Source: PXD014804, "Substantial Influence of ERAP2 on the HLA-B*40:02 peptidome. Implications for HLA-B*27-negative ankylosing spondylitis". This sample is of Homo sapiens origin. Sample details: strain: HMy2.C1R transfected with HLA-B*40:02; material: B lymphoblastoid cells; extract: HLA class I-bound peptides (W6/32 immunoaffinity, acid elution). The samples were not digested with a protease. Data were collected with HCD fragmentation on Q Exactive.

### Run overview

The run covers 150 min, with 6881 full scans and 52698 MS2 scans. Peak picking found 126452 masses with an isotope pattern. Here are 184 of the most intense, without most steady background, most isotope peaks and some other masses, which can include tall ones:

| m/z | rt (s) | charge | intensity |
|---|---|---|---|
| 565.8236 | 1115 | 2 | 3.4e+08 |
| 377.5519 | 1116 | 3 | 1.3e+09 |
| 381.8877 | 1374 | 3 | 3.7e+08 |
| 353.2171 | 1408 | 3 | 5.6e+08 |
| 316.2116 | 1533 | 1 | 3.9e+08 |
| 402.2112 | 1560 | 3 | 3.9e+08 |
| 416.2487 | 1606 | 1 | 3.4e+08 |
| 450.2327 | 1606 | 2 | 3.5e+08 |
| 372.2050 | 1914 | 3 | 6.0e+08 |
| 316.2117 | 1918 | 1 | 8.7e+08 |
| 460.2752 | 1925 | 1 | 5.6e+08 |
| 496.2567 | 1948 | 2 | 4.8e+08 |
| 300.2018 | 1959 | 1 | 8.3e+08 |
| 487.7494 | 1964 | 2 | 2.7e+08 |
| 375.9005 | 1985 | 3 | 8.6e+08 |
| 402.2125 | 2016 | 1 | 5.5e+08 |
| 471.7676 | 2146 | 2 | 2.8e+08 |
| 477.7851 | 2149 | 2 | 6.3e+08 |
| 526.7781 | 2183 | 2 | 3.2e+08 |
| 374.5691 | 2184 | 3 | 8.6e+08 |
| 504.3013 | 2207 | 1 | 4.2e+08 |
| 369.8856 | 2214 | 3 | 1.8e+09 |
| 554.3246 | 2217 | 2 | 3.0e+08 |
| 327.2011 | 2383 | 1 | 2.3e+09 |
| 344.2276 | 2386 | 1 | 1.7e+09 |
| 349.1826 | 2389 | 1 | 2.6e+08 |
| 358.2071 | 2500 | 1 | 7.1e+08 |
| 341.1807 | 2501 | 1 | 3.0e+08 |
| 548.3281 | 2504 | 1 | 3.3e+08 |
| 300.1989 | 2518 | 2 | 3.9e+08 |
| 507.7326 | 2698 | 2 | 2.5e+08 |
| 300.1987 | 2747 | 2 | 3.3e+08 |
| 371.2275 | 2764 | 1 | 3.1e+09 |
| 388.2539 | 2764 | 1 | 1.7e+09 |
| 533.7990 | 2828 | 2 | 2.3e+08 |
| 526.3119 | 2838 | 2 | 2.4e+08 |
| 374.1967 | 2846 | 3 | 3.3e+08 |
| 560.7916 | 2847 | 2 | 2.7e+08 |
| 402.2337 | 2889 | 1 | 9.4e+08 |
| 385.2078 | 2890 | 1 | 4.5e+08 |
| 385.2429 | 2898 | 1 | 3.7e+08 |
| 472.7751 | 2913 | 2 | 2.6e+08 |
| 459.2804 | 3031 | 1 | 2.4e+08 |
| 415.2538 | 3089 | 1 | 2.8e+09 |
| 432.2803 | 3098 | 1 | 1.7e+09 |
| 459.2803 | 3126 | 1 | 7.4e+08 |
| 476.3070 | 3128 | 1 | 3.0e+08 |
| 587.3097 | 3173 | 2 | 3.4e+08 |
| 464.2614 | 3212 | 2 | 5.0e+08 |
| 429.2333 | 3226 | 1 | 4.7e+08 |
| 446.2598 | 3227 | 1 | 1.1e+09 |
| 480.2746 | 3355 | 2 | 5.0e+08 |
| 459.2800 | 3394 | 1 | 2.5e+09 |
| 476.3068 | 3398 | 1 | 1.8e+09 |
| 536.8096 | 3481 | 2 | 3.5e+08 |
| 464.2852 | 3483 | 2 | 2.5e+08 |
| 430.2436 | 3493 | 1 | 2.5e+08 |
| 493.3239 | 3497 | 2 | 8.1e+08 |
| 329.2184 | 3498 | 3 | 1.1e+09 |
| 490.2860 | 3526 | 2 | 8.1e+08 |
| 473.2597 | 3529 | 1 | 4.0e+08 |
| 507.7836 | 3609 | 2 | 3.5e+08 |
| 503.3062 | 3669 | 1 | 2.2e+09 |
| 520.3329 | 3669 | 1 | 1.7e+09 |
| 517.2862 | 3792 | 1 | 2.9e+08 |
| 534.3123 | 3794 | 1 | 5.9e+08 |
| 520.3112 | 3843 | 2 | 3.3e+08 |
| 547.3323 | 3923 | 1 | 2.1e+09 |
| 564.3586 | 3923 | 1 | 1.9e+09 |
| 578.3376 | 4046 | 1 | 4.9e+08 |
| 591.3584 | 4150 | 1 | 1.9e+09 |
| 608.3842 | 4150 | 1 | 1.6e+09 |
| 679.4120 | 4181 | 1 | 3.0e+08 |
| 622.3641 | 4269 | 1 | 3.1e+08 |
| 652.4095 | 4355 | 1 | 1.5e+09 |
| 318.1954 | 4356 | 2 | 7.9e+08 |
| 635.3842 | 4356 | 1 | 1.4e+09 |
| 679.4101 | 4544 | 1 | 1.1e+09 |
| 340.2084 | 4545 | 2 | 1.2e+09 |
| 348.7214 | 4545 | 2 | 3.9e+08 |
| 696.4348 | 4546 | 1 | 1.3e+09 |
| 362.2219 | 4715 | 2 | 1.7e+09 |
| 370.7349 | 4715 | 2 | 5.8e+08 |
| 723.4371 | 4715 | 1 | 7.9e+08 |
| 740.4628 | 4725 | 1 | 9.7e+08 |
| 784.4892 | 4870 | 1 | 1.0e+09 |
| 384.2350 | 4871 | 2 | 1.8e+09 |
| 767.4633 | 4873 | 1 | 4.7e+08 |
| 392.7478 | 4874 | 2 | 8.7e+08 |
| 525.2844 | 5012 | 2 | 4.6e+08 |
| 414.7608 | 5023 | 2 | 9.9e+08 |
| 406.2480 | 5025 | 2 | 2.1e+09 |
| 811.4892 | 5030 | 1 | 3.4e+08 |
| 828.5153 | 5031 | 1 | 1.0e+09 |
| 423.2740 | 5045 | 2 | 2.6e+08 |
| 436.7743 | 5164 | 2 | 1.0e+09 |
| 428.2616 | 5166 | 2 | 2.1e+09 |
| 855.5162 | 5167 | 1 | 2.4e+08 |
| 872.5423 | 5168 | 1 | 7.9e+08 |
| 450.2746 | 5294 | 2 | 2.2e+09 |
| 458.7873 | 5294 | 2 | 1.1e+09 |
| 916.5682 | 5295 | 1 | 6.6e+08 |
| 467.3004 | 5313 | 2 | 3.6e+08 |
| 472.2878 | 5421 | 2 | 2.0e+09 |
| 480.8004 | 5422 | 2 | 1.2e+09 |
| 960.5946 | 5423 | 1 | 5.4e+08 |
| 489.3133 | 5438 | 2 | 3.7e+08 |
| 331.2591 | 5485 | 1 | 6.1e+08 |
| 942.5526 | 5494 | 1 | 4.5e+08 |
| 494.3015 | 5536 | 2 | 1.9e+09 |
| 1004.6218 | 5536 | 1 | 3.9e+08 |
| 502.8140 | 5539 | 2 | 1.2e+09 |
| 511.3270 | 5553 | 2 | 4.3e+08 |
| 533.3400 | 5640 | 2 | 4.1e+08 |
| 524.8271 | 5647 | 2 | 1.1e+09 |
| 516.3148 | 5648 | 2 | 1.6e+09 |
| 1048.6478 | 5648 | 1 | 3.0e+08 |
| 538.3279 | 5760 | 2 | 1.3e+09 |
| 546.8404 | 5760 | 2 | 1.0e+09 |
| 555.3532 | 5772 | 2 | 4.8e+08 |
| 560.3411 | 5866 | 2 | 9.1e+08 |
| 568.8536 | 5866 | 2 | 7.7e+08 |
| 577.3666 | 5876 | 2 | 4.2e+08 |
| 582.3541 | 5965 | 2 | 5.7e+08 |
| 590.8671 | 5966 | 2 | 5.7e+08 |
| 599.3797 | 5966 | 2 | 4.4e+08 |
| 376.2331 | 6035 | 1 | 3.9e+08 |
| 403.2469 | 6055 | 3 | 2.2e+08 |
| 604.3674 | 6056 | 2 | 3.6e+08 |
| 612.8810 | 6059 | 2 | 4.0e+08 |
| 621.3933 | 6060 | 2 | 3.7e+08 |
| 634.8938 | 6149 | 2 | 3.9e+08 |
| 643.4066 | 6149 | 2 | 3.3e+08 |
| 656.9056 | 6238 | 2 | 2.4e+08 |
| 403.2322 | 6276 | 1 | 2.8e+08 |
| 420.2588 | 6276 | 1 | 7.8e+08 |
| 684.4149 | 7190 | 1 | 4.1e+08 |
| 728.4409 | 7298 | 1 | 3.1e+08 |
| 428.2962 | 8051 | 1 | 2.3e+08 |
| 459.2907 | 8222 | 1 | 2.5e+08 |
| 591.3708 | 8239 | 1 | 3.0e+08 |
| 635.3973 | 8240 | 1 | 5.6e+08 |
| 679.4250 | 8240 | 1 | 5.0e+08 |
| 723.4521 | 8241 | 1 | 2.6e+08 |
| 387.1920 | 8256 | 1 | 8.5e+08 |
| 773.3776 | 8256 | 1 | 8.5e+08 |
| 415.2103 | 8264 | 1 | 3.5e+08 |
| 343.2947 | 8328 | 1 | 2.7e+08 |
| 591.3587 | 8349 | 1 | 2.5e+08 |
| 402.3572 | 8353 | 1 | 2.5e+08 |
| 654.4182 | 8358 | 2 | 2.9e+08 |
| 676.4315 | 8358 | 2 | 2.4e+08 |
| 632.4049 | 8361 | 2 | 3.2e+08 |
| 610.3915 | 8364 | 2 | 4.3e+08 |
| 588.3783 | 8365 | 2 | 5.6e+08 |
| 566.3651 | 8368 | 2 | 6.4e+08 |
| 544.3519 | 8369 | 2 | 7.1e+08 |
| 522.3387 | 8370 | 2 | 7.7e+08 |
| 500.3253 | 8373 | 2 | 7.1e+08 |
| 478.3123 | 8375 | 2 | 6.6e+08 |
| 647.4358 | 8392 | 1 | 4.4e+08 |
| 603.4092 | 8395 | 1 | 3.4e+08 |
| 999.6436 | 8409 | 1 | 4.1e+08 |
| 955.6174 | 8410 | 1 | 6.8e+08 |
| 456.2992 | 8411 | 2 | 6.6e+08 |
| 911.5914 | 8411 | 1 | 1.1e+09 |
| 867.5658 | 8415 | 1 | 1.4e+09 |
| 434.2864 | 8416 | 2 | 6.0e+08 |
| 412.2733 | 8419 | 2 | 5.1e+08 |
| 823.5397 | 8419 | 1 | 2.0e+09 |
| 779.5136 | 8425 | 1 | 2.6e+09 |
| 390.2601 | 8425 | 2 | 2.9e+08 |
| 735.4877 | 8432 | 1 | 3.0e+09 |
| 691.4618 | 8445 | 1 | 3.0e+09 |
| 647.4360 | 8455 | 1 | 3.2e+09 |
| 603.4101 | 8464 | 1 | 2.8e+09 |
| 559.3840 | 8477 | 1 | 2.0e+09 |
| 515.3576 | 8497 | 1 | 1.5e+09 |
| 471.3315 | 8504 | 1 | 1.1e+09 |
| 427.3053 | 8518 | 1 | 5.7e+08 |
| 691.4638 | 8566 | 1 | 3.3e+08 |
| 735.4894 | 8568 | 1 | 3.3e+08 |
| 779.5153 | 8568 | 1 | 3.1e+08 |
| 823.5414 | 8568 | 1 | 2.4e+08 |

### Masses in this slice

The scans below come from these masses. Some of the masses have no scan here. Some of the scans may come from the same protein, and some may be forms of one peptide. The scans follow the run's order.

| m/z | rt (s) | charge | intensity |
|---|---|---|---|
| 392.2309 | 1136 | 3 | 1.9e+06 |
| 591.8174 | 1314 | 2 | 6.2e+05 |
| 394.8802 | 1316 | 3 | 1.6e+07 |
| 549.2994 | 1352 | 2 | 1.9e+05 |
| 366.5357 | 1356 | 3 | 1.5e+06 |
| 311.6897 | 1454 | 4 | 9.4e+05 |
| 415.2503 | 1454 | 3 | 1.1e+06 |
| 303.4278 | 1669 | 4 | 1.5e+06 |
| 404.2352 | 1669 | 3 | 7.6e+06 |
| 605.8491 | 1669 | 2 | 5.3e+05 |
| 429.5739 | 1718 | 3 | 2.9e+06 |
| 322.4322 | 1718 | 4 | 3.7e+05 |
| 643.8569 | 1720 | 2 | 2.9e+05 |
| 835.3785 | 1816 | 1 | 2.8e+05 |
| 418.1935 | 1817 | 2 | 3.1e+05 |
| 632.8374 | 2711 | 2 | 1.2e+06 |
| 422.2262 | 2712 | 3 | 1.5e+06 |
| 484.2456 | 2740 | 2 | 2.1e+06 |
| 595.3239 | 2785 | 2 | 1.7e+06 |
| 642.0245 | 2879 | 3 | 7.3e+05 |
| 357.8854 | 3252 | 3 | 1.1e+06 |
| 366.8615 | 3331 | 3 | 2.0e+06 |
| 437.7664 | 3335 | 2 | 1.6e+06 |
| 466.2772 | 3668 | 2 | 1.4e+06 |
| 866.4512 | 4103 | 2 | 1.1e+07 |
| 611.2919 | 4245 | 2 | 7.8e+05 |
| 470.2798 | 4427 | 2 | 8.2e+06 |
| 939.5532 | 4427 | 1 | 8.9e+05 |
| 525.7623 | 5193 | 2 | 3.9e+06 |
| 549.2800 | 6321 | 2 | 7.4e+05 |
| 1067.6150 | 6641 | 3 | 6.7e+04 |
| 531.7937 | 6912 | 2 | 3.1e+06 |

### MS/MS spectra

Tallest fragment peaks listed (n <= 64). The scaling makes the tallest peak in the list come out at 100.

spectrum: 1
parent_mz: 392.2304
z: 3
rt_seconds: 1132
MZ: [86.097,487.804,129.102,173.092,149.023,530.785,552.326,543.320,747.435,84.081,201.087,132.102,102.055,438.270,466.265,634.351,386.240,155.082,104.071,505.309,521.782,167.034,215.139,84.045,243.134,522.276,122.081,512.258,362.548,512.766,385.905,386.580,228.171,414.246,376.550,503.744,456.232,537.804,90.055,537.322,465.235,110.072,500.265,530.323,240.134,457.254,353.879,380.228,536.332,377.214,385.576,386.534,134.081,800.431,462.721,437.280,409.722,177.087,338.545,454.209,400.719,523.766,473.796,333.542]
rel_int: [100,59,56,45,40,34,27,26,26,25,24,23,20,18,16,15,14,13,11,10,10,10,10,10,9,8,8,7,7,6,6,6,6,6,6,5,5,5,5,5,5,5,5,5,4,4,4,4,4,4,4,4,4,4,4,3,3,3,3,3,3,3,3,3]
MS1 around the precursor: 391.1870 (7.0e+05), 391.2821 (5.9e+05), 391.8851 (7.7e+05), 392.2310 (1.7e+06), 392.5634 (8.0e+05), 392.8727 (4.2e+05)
Hits:
- AEVKIEKRTT (0.99)
Ion assignments: E-H2O immonium at 84.045, K-NH3 immonium at 84.081, L/I immonium at 86.097, y1-H2O at 102.055, a2 at 173.092, b2 at 201.087, internal-IE-CO at 215.139, internal-VK at 228.171, internal-IE at 243.134, y3 at 377.214, internal-EKR at 414.246, y7(2+) at 438.270, y8(2+) at 487.804, y4 at 505.309, y9-H2O(2+) at 543.320, y9(2+) at 552.326, y5 at 634.351, y6 at 747.435

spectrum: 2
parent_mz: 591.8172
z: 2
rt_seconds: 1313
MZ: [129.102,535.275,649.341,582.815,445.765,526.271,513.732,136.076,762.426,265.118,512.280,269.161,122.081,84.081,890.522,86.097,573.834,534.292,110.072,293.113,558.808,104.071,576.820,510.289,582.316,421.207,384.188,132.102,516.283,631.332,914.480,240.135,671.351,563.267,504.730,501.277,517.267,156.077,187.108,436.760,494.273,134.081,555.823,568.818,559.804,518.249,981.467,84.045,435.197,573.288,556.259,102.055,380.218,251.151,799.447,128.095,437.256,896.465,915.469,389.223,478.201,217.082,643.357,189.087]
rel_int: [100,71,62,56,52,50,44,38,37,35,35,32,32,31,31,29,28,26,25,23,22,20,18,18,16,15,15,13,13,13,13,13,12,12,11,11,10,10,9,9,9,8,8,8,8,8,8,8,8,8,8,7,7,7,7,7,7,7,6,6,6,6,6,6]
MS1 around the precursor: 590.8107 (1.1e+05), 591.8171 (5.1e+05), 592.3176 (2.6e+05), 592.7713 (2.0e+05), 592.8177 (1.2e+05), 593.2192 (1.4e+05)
Hits:
- YEKIHKDHL (0.99)
Ion assignments: E-H2O immonium at 84.045, K-NH3 immonium at 84.081, L/I immonium at 86.097, E immonium at 102.055, H immonium at 110.072, y1 at 132.102, Y immonium at 136.076, y2-H2O at 251.151, a2 at 265.118, y2 at 269.161, b2 at 293.113, y3 at 384.188, b3 at 421.207, y7-H2O(2+) at 436.760, y7(2+) at 445.765, y4-H2O at 494.273, y8-H2O(2+) at 501.277, y8(2+) at 510.289, y4 at 512.280, b4-H2O at 516.283, b4-NH3 at 517.267, internal-HKDH at 518.249, b8(2+) at 526.271, b4 at 534.292, prec-H2O(2+) at 582.815, y5-H2O at 631.332, a5 at 643.357, y5 at 649.341, b5 at 671.351, y6 at 762.426, b6 at 799.447, y7 at 890.522, b7-H2O at 896.465, b7 at 914.480

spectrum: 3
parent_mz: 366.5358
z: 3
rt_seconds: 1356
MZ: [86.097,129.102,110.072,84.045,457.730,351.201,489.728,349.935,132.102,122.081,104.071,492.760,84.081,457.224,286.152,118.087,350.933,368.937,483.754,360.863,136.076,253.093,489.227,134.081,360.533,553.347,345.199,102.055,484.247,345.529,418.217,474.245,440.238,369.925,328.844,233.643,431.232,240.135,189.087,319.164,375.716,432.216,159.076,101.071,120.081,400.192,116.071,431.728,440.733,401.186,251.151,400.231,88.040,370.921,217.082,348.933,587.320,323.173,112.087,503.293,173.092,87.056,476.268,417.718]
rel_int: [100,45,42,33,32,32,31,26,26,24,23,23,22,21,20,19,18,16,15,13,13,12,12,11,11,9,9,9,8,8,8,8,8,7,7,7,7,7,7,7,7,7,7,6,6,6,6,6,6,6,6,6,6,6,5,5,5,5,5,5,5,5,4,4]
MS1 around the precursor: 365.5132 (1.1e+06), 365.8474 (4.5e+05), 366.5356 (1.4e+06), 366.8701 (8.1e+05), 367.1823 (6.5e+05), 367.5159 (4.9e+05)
Hits:
- HDKIQKESL (0.98)
Ion assignments: E-H2O immonium at 84.045, K-NH3 immonium at 84.081, L/I immonium at 86.097, D immonium at 88.040, Q immonium at 101.071, E immonium at 102.055, H immonium at 110.072, y1 at 132.102, b2 at 253.093, prec-H2O(3+) at 360.533, prec-NH3(3+) at 360.863, b6(2+) at 375.716, b7-H2O(2+) at 431.232, b7-NH3(2+) at 431.728, b7(2+) at 440.238, y4 at 476.268, b8(2+) at 483.754

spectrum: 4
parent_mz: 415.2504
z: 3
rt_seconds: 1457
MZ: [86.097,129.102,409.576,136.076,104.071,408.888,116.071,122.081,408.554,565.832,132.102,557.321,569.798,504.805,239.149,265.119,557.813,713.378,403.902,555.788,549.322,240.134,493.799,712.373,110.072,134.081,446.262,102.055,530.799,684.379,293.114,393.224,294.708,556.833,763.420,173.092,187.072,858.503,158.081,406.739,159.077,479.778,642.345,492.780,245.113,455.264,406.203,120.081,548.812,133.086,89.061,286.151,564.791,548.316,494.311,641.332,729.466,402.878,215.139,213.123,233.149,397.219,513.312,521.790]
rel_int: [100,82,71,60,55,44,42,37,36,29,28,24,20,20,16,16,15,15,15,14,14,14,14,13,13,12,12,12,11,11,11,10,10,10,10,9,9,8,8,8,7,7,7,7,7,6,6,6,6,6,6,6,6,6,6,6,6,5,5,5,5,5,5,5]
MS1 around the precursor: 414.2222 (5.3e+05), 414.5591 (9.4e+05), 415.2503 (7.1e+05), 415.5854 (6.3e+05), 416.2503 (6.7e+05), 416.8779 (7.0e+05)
Hits:
- KEKEALREKL (0.99)
Ion assignments: L/I immonium at 86.097, E immonium at 102.055, y1 at 132.102, b2-H2O at 240.134, prec-NH3(3+) at 409.576, b8(2+) at 492.780, y8(2+) at 493.799, b9-NH3(2+) at 548.316, y9-H2O(2+) at 549.322, b9(2+) at 556.833, y6 at 729.466, y7 at 858.503

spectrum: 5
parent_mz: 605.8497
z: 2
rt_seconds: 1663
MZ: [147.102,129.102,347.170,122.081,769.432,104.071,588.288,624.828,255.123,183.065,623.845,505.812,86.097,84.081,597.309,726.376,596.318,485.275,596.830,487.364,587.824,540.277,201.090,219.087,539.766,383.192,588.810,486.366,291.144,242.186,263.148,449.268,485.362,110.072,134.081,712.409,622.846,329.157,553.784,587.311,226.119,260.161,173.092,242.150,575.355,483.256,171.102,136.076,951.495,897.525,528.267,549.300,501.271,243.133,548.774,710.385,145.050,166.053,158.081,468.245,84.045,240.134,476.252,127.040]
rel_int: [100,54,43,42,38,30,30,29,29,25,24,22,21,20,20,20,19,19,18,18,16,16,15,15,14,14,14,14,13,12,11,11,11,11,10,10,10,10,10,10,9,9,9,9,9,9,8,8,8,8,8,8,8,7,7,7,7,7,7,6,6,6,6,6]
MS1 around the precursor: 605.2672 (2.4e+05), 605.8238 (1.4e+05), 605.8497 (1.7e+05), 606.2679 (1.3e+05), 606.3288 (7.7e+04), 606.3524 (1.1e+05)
Hits:
- AELKGHTSRVL (0.90)
Ion assignments: E-H2O immonium at 84.045, K-NH3 immonium at 84.081, L/I immonium at 86.097, H immonium at 110.072, a2 at 173.092, b2 at 201.090, y8(2+) at 449.268, y9(2+) at 505.812, y5 at 575.355, y6 at 712.409, y7 at 769.432, y8 at 897.525

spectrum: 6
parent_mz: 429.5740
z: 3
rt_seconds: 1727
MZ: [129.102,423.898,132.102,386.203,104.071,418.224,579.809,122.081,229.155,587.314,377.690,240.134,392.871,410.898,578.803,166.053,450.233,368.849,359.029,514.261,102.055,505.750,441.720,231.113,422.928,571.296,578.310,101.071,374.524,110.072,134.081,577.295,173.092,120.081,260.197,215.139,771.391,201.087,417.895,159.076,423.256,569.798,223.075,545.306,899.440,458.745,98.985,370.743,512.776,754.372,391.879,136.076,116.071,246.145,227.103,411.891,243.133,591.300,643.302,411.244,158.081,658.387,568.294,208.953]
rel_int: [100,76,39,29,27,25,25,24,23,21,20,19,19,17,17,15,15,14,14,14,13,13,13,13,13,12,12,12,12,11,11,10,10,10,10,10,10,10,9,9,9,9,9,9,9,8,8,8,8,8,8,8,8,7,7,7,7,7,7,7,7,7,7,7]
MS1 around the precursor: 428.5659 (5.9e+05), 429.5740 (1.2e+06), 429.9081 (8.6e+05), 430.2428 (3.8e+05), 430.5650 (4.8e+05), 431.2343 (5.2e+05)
Hits:
- KERELDQQKL (0.99)
Ion assignments: Q immonium at 101.071, E immonium at 102.055, y1 at 132.102, b2-H2O at 240.134, y2 at 260.197, b6-NH3(2+) at 377.690, b6(2+) at 386.203, prec-NH3(3+) at 423.898, b7-NH3(2+) at 441.720, b7(2+) at 450.233, b8-NH3(2+) at 505.750, b8(2+) at 514.261, b9-NH3(2+) at 569.798, y9-NH3(2+) at 571.296, b9(2+) at 578.310, y9(2+) at 579.809, b6-NH3 at 754.372

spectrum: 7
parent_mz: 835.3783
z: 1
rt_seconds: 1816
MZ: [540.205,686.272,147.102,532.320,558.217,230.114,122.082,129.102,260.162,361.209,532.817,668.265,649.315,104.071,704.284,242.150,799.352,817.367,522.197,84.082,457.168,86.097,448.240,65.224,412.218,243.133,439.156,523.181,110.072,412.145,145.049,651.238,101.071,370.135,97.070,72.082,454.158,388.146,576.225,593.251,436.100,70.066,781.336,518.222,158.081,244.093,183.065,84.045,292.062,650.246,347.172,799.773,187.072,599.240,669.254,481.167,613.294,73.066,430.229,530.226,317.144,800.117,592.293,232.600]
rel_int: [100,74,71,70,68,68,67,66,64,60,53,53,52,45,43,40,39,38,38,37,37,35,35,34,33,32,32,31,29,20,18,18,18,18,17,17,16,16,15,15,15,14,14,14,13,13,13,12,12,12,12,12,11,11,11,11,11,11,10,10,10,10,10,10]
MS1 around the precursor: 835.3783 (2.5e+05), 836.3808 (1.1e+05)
Hits:
- GEGGSSTQL (0.99)
Ion assignments: E-H2O immonium at 84.045, L/I immonium at 86.097, Q immonium at 101.071, b2 at 187.072, y2-H2O at 242.150, b3 at 244.093, y2 at 260.162, internal-STQ at 317.144, y3 at 361.209, b5-H2O at 370.135, b5 at 388.146, y4-H2O at 430.229, y4 at 448.240, b6-H2O at 457.168, b7-H2O at 558.217, b7 at 576.225, y6 at 592.293, y7 at 649.315, b8-H2O at 686.272, b8 at 704.284, prec-H2O at 817.367

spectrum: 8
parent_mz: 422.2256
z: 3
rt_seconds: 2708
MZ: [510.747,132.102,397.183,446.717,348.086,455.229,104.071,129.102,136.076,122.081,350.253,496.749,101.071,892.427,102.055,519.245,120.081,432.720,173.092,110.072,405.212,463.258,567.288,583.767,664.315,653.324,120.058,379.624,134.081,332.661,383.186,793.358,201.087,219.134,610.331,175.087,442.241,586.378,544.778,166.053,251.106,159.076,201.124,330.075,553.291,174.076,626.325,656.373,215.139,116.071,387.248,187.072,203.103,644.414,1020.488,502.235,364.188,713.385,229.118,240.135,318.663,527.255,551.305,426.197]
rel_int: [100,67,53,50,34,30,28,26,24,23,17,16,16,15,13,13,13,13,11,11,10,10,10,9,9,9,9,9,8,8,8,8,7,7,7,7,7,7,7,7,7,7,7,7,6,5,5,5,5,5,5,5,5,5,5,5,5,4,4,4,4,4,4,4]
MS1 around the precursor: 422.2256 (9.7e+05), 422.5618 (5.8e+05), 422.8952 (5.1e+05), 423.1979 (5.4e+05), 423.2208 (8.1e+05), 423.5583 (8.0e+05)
Hits:
- GERPSHEVQII (0.99)
Ion assignments: Q immonium at 101.071, E immonium at 102.055, H immonium at 110.072, y1 at 132.102, a2 at 159.076, b2 at 187.072, internal-EV-CO at 201.124, internal-EV at 229.118, b6(2+) at 332.661, b7(2+) at 397.183, b8(2+) at 446.717, b9-NH3(2+) at 502.235, b9(2+) at 510.747, b5 at 527.255, b10(2+) at 567.288, b6 at 664.315, b7 at 793.358, b8 at 892.427, b9 at 1020.488

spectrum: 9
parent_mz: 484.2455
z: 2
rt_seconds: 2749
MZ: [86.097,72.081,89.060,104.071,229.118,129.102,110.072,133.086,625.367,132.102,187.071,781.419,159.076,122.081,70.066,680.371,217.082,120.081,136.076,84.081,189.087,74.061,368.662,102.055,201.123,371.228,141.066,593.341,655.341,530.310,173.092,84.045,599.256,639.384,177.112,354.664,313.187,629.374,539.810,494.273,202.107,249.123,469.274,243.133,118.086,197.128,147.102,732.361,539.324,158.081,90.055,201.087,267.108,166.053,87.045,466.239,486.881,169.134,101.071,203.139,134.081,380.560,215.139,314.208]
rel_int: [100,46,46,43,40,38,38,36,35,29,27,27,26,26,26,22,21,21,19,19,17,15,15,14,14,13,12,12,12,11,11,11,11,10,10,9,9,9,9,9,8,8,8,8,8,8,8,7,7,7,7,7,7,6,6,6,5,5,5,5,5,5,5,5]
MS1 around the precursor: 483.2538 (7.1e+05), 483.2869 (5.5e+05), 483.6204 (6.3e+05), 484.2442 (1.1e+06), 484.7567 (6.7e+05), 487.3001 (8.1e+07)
Hits:
- GETSVRFTA (0.99)
Ion assignments: V immonium at 72.081, T immonium at 74.061, E-H2O immonium at 84.045, y1 at 90.055, E immonium at 102.055, F immonium at 120.081, a2 at 159.076, y2-H2O at 173.092, b2 at 187.071, y4 at 494.273, y5 at 593.341, y6 at 680.371, y7 at 781.419

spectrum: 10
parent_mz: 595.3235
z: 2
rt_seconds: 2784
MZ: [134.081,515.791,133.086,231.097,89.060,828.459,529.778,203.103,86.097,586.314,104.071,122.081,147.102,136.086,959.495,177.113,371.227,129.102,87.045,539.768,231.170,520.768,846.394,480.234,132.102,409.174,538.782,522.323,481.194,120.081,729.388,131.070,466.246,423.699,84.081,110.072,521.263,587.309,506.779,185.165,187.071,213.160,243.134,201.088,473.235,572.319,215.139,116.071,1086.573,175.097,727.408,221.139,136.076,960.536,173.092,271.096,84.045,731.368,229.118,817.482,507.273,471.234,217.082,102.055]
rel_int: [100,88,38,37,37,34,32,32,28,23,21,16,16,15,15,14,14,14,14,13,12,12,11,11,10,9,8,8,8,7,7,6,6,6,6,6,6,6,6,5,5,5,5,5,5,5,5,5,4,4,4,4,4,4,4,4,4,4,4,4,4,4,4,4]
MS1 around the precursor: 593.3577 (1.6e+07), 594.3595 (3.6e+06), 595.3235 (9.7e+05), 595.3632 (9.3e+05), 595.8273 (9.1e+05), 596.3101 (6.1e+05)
Hits:
- TETDRKDLVL (0.99)
Ion assignments: E-H2O immonium at 84.045, K-NH3 immonium at 84.081, L/I immonium at 86.097, E immonium at 102.055, y1 at 132.102, a2 at 203.103, y2-H2O at 213.160, b2 at 231.097, y2 at 231.170, b7(2+) at 423.699, b8-H2O(2+) at 471.234, b9-H2O(2+) at 520.768, b9-NH3(2+) at 521.263, b9(2+) at 529.778, prec-H2O(2+) at 586.314, b6 at 731.368, b7 at 846.394

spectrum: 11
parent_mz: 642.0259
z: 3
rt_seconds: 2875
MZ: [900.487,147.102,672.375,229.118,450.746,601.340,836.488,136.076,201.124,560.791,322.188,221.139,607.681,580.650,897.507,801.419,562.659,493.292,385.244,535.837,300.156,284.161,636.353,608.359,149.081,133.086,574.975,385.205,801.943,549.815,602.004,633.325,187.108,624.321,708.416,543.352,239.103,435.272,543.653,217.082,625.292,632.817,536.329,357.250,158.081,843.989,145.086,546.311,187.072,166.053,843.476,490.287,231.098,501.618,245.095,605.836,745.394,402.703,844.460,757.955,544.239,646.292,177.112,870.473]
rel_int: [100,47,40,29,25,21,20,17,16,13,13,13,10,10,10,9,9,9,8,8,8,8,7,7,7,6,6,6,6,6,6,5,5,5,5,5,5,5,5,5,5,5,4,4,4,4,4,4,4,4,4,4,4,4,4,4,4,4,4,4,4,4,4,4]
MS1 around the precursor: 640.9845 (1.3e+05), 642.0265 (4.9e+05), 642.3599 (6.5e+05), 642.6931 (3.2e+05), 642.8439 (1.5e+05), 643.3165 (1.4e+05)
Hits:
- IAHLFKQNKVVHVNGYG (0.90)
Ion assignments: Y immonium at 136.076, y2 at 239.103, b3 at 322.188, b4 at 435.272, y15(3+) at 580.650, prec-NH3(3+) at 636.353, y6 at 646.292, b12(2+) at 708.416, y13(2+) at 745.394, b13(2+) at 757.955, y14(2+) at 801.943, b15(2+) at 843.476, y15(2+) at 870.473

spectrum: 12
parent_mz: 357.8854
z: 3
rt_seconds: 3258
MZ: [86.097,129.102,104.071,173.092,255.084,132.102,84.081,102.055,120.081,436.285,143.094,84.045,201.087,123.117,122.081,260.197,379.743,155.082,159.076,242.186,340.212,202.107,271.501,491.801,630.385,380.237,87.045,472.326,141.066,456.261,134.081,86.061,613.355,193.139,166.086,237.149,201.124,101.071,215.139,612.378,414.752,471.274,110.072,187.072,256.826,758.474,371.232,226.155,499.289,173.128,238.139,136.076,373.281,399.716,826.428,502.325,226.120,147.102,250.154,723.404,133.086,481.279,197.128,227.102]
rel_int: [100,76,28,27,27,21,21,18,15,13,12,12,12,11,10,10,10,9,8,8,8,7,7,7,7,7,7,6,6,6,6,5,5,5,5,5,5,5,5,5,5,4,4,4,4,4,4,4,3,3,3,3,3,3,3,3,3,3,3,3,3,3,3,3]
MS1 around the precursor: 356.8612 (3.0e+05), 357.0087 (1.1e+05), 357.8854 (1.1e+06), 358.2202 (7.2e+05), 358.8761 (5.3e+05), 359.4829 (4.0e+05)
Hits:
- AELKQELKL (0.99)
Ion assignments: E-H2O immonium at 84.045, K-NH3 immonium at 84.081, L/I immonium at 86.097, Q immonium at 101.071, E immonium at 102.055, y1 at 132.102, a2 at 173.092, b2 at 201.087, y2-H2O at 242.186, y2 at 260.197, y6-NH3(2+) at 371.232, y3 at 373.281, y6(2+) at 379.743, y7(2+) at 436.285, y8-H2O(2+) at 491.801, internal-ELKQ at 499.289, y4 at 502.325, y5-H2O at 612.378, y5-NH3 at 613.355, y5 at 630.385, y6 at 758.474

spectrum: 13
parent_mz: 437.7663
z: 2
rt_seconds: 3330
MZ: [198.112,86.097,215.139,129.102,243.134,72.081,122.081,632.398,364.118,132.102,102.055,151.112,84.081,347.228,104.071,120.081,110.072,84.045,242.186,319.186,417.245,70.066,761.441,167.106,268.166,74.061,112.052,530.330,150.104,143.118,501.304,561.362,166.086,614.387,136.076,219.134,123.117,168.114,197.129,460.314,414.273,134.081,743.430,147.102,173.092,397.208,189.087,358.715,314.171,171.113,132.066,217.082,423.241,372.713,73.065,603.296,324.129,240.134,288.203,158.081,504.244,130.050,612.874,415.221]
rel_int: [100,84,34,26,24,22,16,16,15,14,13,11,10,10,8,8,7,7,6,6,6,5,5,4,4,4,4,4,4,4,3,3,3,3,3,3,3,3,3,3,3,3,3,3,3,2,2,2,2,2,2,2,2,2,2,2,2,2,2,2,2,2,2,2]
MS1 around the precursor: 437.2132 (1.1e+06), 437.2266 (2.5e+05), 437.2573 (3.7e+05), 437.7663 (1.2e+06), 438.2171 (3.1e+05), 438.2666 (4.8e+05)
Hits:
- LEATIKSL (0.95)
Ion assignments: T immonium at 74.061, E-H2O immonium at 84.045, K-NH3 immonium at 84.081, L/I immonium at 86.097, E immonium at 102.055, y1 at 132.102, a2 at 215.139, y2 at 219.134, b2 at 243.134, b3 at 314.171, y3 at 347.228, y7-NH3(2+) at 372.713, b4-H2O at 397.208, internal-ATIK at 414.273, b4 at 415.221, y4 at 460.314, y5 at 561.362, y6-H2O at 614.387, y6 at 632.398, b7 at 743.430, y7 at 761.441

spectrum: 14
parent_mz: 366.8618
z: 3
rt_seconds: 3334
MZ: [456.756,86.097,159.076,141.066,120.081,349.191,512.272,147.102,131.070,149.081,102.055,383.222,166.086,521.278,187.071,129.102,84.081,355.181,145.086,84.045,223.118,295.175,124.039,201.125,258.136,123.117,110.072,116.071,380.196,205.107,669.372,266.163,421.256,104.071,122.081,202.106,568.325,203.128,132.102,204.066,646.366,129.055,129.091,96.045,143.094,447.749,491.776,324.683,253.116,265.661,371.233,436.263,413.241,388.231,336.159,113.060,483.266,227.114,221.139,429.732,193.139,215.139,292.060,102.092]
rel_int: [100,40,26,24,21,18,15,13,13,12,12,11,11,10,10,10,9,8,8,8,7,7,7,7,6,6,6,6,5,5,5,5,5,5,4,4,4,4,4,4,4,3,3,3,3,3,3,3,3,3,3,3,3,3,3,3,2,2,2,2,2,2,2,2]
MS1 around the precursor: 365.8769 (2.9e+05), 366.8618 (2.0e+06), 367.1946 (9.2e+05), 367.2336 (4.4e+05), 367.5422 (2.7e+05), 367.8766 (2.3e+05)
Hits:
- GESRTFRVF (0.99)
Ion assignments: E-H2O immonium at 84.045, E immonium at 102.055, F immonium at 120.081, a2 at 159.076, y1 at 166.086, b2 at 187.071, y6(2+) at 413.241, y3 at 421.256, y7-H2O(2+) at 447.749, y7(2+) at 456.756, y8-H2O(2+) at 512.272, y8(2+) at 521.278, y4 at 568.325, y5 at 669.372

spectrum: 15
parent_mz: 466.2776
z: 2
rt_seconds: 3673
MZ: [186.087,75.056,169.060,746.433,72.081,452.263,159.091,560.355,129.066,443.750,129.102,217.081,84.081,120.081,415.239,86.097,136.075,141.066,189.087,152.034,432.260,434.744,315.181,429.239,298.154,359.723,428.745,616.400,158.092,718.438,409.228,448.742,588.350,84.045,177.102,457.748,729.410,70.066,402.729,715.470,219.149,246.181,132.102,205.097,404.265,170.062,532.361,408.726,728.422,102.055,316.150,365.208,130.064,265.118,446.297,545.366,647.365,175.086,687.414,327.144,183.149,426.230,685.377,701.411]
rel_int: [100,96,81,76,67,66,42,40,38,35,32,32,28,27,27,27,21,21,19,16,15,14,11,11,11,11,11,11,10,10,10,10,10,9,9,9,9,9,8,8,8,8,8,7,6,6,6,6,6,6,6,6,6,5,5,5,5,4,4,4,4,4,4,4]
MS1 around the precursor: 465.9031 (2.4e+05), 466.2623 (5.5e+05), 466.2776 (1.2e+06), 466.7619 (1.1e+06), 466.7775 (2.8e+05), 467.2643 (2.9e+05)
Hits:
- SEVAVSIKV (0.98)
Ion assignments: V immonium at 72.081, E-H2O immonium at 84.045, K-NH3 immonium at 84.081, L/I immonium at 86.097, E immonium at 102.055, a2 at 189.087, b2 at 217.081, y2 at 246.181, b3 at 316.150, y4 at 446.297, y5 at 545.366, y6 at 616.400, y7 at 715.470

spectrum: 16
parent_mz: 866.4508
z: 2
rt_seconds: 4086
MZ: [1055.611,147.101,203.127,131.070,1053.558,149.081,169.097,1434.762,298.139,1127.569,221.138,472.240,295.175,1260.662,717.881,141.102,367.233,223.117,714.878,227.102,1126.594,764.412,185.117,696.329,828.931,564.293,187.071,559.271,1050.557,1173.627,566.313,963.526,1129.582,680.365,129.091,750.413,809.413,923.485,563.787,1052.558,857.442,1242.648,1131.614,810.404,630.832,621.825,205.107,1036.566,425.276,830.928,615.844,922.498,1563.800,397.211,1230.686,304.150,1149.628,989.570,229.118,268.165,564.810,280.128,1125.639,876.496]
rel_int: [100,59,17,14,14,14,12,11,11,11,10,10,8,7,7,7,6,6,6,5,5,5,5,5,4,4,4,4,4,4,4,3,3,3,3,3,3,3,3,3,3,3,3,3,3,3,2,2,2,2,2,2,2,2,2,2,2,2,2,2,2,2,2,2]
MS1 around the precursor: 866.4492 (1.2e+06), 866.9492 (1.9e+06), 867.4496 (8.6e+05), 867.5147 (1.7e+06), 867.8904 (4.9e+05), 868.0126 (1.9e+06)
Hits:
- APEPSTVQILHSPAVEG (0.99)
Ion assignments: a2 at 141.102, b2 at 169.097, y2-H2O at 187.071, internal-PAV at 268.165, b3-H2O at 280.128, b3 at 298.139, y3 at 304.150, internal-PAVE at 397.211, y5 at 472.240, y6 at 559.271, y11-H2O(2+) at 566.313, b12-H2O(2+) at 621.825, b12(2+) at 630.832, y7 at 696.329, b14(2+) at 714.878, y14(2+) at 717.881, b15(2+) at 764.412, y8 at 809.413, b8 at 810.404, b16(2+) at 828.931, y16(2+) at 830.928, prec-H2O(2+) at 857.442, y9 at 922.498, b9 at 923.485, b10 at 1036.566, y10 at 1050.557, y11-H2O at 1131.614, y11 at 1149.628, b11 at 1173.627, b12-H2O at 1242.648, b12 at 1260.662, y14 at 1434.762, y15 at 1563.800

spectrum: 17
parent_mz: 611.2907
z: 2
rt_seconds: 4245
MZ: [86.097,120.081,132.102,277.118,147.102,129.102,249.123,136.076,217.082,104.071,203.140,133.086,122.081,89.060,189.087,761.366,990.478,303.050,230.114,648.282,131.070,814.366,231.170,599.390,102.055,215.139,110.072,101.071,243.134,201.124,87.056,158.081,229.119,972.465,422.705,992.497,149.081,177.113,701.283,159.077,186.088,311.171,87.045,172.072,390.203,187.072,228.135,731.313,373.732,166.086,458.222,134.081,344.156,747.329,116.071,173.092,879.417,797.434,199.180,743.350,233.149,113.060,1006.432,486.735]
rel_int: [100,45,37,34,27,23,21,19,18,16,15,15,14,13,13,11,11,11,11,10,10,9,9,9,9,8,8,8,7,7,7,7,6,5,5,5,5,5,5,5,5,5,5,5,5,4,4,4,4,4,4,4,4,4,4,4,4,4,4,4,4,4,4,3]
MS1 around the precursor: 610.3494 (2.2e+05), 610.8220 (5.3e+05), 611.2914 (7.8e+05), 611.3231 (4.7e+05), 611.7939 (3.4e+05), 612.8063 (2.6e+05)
Hits:
- FEINDQTGNAL (0.99)
Ion assignments: L/I immonium at 86.097, N immonium at 87.056, Q immonium at 101.071, E immonium at 102.055, F immonium at 120.081, y1 at 132.102, y2 at 203.140, a2 at 249.123, b2 at 277.118, internal-TGNA at 344.156, b3 at 390.203, y5-NH3 at 458.222, b6 at 747.329, y8-H2O at 814.366

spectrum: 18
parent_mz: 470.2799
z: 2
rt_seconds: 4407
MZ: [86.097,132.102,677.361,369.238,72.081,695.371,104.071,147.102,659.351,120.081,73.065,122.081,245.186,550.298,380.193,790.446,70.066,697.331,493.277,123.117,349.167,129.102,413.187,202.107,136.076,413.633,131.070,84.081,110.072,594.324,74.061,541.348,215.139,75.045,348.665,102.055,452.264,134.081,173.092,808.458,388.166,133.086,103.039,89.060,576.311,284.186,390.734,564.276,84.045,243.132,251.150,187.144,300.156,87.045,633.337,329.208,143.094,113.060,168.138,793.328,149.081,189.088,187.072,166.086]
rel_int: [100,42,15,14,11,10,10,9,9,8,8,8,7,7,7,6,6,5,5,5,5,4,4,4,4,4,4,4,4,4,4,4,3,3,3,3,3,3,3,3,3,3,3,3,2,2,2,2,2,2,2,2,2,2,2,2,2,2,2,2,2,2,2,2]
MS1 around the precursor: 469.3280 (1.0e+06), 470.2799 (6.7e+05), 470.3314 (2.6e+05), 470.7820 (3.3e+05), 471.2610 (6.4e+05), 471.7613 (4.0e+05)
Hits:
- IEHLTTLL (0.99)
Ion assignments: T immonium at 74.061, E-H2O immonium at 84.045, L/I immonium at 86.097, E immonium at 102.055, H immonium at 110.072, y1 at 132.102, a2 at 215.139, b2 at 243.132, y2 at 245.186, internal-HL at 251.150, b3 at 380.193, b4 at 493.277, b5-H2O at 576.311, b5 at 594.324, b6-H2O at 677.361, b6 at 695.371, b7-H2O at 790.446, b7 at 808.458

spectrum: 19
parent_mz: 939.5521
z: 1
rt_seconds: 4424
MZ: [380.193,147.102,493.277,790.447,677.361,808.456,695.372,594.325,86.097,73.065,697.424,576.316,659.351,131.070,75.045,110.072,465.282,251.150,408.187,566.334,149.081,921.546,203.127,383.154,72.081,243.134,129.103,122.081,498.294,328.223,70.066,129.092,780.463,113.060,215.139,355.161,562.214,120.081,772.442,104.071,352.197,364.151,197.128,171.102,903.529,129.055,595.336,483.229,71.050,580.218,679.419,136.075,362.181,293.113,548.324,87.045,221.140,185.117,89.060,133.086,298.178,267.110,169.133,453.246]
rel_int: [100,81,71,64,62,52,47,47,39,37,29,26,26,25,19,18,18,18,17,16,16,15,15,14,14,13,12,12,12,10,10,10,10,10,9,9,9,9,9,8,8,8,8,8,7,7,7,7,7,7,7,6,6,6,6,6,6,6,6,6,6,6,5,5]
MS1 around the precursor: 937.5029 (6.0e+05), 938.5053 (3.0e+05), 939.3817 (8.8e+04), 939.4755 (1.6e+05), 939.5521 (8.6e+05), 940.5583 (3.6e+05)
The same neutral mass as scan 18, at another charge and at about the same time. Recurring here: that scan's b2, b3, b4, b5, b6 and b7.
Hits:
- IEHLTTLL (0.99)
Ion assignments: L/I immonium at 86.097, H immonium at 110.072, a2 at 215.139, b2 at 243.134, internal-HL at 251.150, internal-EH at 267.110, y3-H2O at 328.223, a3 at 352.197, b3 at 380.193, internal-HLTT at 453.246, a4 at 465.282, b4 at 493.277, a5 at 566.334, b5-H2O at 576.316, b5 at 594.325, b6-H2O at 677.361, y6-H2O at 679.419, b6 at 695.372, y6 at 697.424, a7 at 780.463, b7-H2O at 790.447, b7 at 808.456, prec-H2O at 921.546

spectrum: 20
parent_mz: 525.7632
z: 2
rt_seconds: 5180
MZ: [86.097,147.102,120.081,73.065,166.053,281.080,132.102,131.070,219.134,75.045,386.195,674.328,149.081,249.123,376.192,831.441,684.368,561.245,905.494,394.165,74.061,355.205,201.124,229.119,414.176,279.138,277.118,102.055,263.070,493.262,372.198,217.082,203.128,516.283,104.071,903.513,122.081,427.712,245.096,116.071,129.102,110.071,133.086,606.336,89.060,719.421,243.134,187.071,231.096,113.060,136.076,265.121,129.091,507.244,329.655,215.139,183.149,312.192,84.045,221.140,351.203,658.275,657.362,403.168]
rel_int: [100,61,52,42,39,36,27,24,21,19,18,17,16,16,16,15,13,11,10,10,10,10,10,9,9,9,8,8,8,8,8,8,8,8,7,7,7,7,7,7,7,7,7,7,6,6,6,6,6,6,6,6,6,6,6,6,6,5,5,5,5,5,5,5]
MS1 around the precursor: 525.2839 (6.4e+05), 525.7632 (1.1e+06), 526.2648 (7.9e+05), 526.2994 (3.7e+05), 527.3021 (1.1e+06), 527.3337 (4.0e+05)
Hits:
- FEGPILLDM[+15.9949] (0.99)
Ion assignments: E-H2O immonium at 84.045, L/I immonium at 86.097, E immonium at 102.055, F immonium at 120.081, y1 at 166.053, y2-CH4SO at 217.082, a2 at 249.123, y2-H2O at 263.070, b2 at 277.118, y2 at 281.080, y3 at 394.165, y4 at 507.244, b6 at 657.362
Likely co-fragmented peptide: FEHFLPM[+15.9949]L (2+, m/z 525.26): y1 at 132.102, y2 at 279.138, y3 at 376.192, b3 at 414.176, b4 at 561.245, b5 at 674.328

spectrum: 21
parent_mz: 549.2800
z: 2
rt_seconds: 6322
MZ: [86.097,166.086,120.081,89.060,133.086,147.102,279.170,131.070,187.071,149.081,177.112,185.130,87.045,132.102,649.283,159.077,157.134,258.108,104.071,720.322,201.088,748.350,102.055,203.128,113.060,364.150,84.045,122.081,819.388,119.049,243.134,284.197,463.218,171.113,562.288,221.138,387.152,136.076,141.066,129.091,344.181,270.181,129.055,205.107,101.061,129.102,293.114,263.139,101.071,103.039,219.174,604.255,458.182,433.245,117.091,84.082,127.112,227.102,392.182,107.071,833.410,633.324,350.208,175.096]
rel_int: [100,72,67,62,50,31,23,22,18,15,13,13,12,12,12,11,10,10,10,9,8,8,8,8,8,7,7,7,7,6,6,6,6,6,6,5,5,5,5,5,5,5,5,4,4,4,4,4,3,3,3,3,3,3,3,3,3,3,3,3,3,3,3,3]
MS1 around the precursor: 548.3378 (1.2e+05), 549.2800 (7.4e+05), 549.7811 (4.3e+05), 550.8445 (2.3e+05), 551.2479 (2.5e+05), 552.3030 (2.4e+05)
Hits:
- GEAEYVVALF (0.99)
Ion assignments: E-H2O immonium at 84.045, L/I immonium at 86.097, E immonium at 102.055, F immonium at 120.081, Y immonium at 136.076, internal-AL-CO at 157.134, a2 at 159.077, y1 at 166.086, internal-VA at 171.113, internal-AL at 185.130, b2 at 187.071, internal-EA at 201.088, b3 at 258.108, internal-YV at 263.139, internal-VVA at 270.181, y2 at 279.170, internal-VAL at 284.197, internal-EY at 293.114, y3 at 350.208, internal-AEY at 364.150, b4 at 387.152, internal-EYV at 392.182, internal-YVVA at 433.245, internal-AEYV at 463.218, b6 at 649.283, b7 at 748.350, b8 at 819.388

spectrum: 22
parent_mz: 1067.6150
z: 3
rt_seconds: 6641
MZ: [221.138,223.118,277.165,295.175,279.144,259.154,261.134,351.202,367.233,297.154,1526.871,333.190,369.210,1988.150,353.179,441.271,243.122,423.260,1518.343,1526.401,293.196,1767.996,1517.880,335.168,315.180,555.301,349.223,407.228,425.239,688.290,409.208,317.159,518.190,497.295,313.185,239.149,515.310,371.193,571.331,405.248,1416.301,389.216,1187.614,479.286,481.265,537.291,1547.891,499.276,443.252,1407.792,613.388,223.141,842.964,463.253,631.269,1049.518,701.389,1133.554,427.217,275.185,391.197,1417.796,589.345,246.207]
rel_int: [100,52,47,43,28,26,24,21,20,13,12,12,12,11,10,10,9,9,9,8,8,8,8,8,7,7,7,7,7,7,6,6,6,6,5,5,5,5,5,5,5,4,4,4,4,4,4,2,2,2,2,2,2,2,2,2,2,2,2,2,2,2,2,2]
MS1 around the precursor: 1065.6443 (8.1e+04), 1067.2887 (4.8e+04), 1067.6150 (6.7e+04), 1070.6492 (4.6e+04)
Hits: no reliable match

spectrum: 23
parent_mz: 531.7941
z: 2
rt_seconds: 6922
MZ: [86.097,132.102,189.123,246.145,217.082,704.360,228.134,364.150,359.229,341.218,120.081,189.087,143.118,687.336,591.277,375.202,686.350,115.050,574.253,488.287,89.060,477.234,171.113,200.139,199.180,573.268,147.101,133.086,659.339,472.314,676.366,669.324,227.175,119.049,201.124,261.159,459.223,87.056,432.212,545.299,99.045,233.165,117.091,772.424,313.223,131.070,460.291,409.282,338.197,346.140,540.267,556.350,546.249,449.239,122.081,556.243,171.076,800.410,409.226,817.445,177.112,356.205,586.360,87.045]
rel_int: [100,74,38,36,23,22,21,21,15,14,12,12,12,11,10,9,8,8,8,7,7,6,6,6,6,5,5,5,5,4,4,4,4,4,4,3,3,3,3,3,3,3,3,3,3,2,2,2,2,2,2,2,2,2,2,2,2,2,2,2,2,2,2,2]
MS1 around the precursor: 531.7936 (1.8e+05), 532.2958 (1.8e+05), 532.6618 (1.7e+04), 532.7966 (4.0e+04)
Hits:
- SEFLNLIGGL (0.99)
Ion assignments: L/I immonium at 86.097, N immonium at 87.056, internal-GG at 115.050, F immonium at 120.081, y1 at 132.102, y2-H2O at 171.113, a2 at 189.087, y2 at 189.123, internal-LI-CO at 199.180, b2 at 217.082, internal-LI at 227.175, y3-H2O at 228.134, internal-FL-CO at 233.165, y3 at 246.145, internal-FL at 261.159, y4-H2O at 341.218, b3-H2O at 346.140, y4 at 359.229, b3 at 364.150, internal-FLN at 375.202, a4 at 449.239, b4-H2O at 459.223, y5 at 472.314, b4 at 477.234, internal-FLNL at 488.287, b5-H2O at 573.268, b5-NH3 at 574.253, y6 at 586.360, b5 at 591.277, a6 at 676.366, b6-H2O at 686.350, b6-NH3 at 687.336, b6 at 704.360, b7 at 817.445

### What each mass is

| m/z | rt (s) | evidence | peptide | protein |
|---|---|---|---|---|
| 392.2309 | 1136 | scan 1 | AEVKIEKRTT | HUWE1 |
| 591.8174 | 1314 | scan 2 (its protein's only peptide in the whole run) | YEKIHKDHL | IREB2 (rests on one peptide) |
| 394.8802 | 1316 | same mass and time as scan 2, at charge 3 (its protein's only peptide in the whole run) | YEKIHKDHL | IREB2 (rests on one peptide) |
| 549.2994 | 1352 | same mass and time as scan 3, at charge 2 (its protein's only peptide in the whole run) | HDKIQKESL | C12orf60 (rests on one peptide) |
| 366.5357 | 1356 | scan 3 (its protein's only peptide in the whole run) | HDKIQKESL | C12orf60 (rests on one peptide) |
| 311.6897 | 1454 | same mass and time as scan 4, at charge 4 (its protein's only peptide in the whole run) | KEKEALREKL | CLIP2 (rests on one peptide) |
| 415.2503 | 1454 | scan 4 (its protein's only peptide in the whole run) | KEKEALREKL | CLIP2 (rests on one peptide) |
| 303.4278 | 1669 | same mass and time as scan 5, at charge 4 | AELKGHTSRVL | CDC20 |
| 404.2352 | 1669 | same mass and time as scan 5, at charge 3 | AELKGHTSRVL | CDC20 |
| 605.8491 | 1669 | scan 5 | AELKGHTSRVL | CDC20 |
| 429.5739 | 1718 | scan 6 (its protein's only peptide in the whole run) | KERELDQQKL | E2F5 (rests on one peptide) |
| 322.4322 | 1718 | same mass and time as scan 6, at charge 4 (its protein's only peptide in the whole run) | KERELDQQKL | E2F5 (rests on one peptide) |
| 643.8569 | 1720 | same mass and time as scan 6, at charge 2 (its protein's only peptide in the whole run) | KERELDQQKL | E2F5 (rests on one peptide) |
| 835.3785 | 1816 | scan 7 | GEGGSSTQL | HUWE1 |
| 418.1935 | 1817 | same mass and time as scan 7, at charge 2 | GEGGSSTQL | HUWE1 |
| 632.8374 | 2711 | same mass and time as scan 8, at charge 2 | GERPSHEVQII | AQR |
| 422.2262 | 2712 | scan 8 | GERPSHEVQII | AQR |
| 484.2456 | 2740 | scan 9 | GETSVRFTA | HUWE1 |
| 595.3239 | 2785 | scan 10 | TETDRKDLVL | RAPGEF1 |
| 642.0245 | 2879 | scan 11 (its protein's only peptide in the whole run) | IAHLFKQNKVVHVNGYG | DLD (rests on one peptide) |
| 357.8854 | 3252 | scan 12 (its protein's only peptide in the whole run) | AELKQELKL | MRTFA (rests on one peptide) |
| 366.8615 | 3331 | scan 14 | GESRTFRVF | AQR |
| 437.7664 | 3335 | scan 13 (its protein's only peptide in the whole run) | LEATIKSL | SASS6 (rests on one peptide) |
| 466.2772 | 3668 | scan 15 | SEVAVSIKV | ZNF292 |
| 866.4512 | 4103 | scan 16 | APEPSTVQILHSPAVEG | CD22 |
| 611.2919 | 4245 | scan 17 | FEINDQTGNAL | AQR |
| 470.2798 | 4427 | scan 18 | IEHLTTLL | HUWE1 |
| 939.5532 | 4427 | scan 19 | IEHLTTLL | HUWE1 |
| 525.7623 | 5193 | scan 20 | FEGPILLDM[+15.9949] | ZNF292 |
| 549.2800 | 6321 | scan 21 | GEAEYVVALF | AQR |
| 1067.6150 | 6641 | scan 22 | unassigned | - |
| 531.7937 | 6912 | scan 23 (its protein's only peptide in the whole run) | SEFLNLIGGL | S100A11 (rests on one peptide) |

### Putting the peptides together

- Scans 1, 7, 9, 18 and 19: 4 peptides of E3 ubiquitin-protein ligase HUWE1 (HUWE1, Q7Z6Z7). These scans cover residues 116-123, 208-217, 1645-1653 and 2792-2800 of its 4374 residues.
- Scans 8, 14, 17 and 21: 4 peptides of RNA helicase aquarius (AQR, O60306). These scans cover residues 311-321, 620-628, 1202-1211 and 1345-1355 of its 1485 residues.
- Scans 15 and 20: 2 peptides of Zinc finger protein 292 (ZNF292, O60281). These scans cover residues 186-194 and 933-941 of its 2723 residues.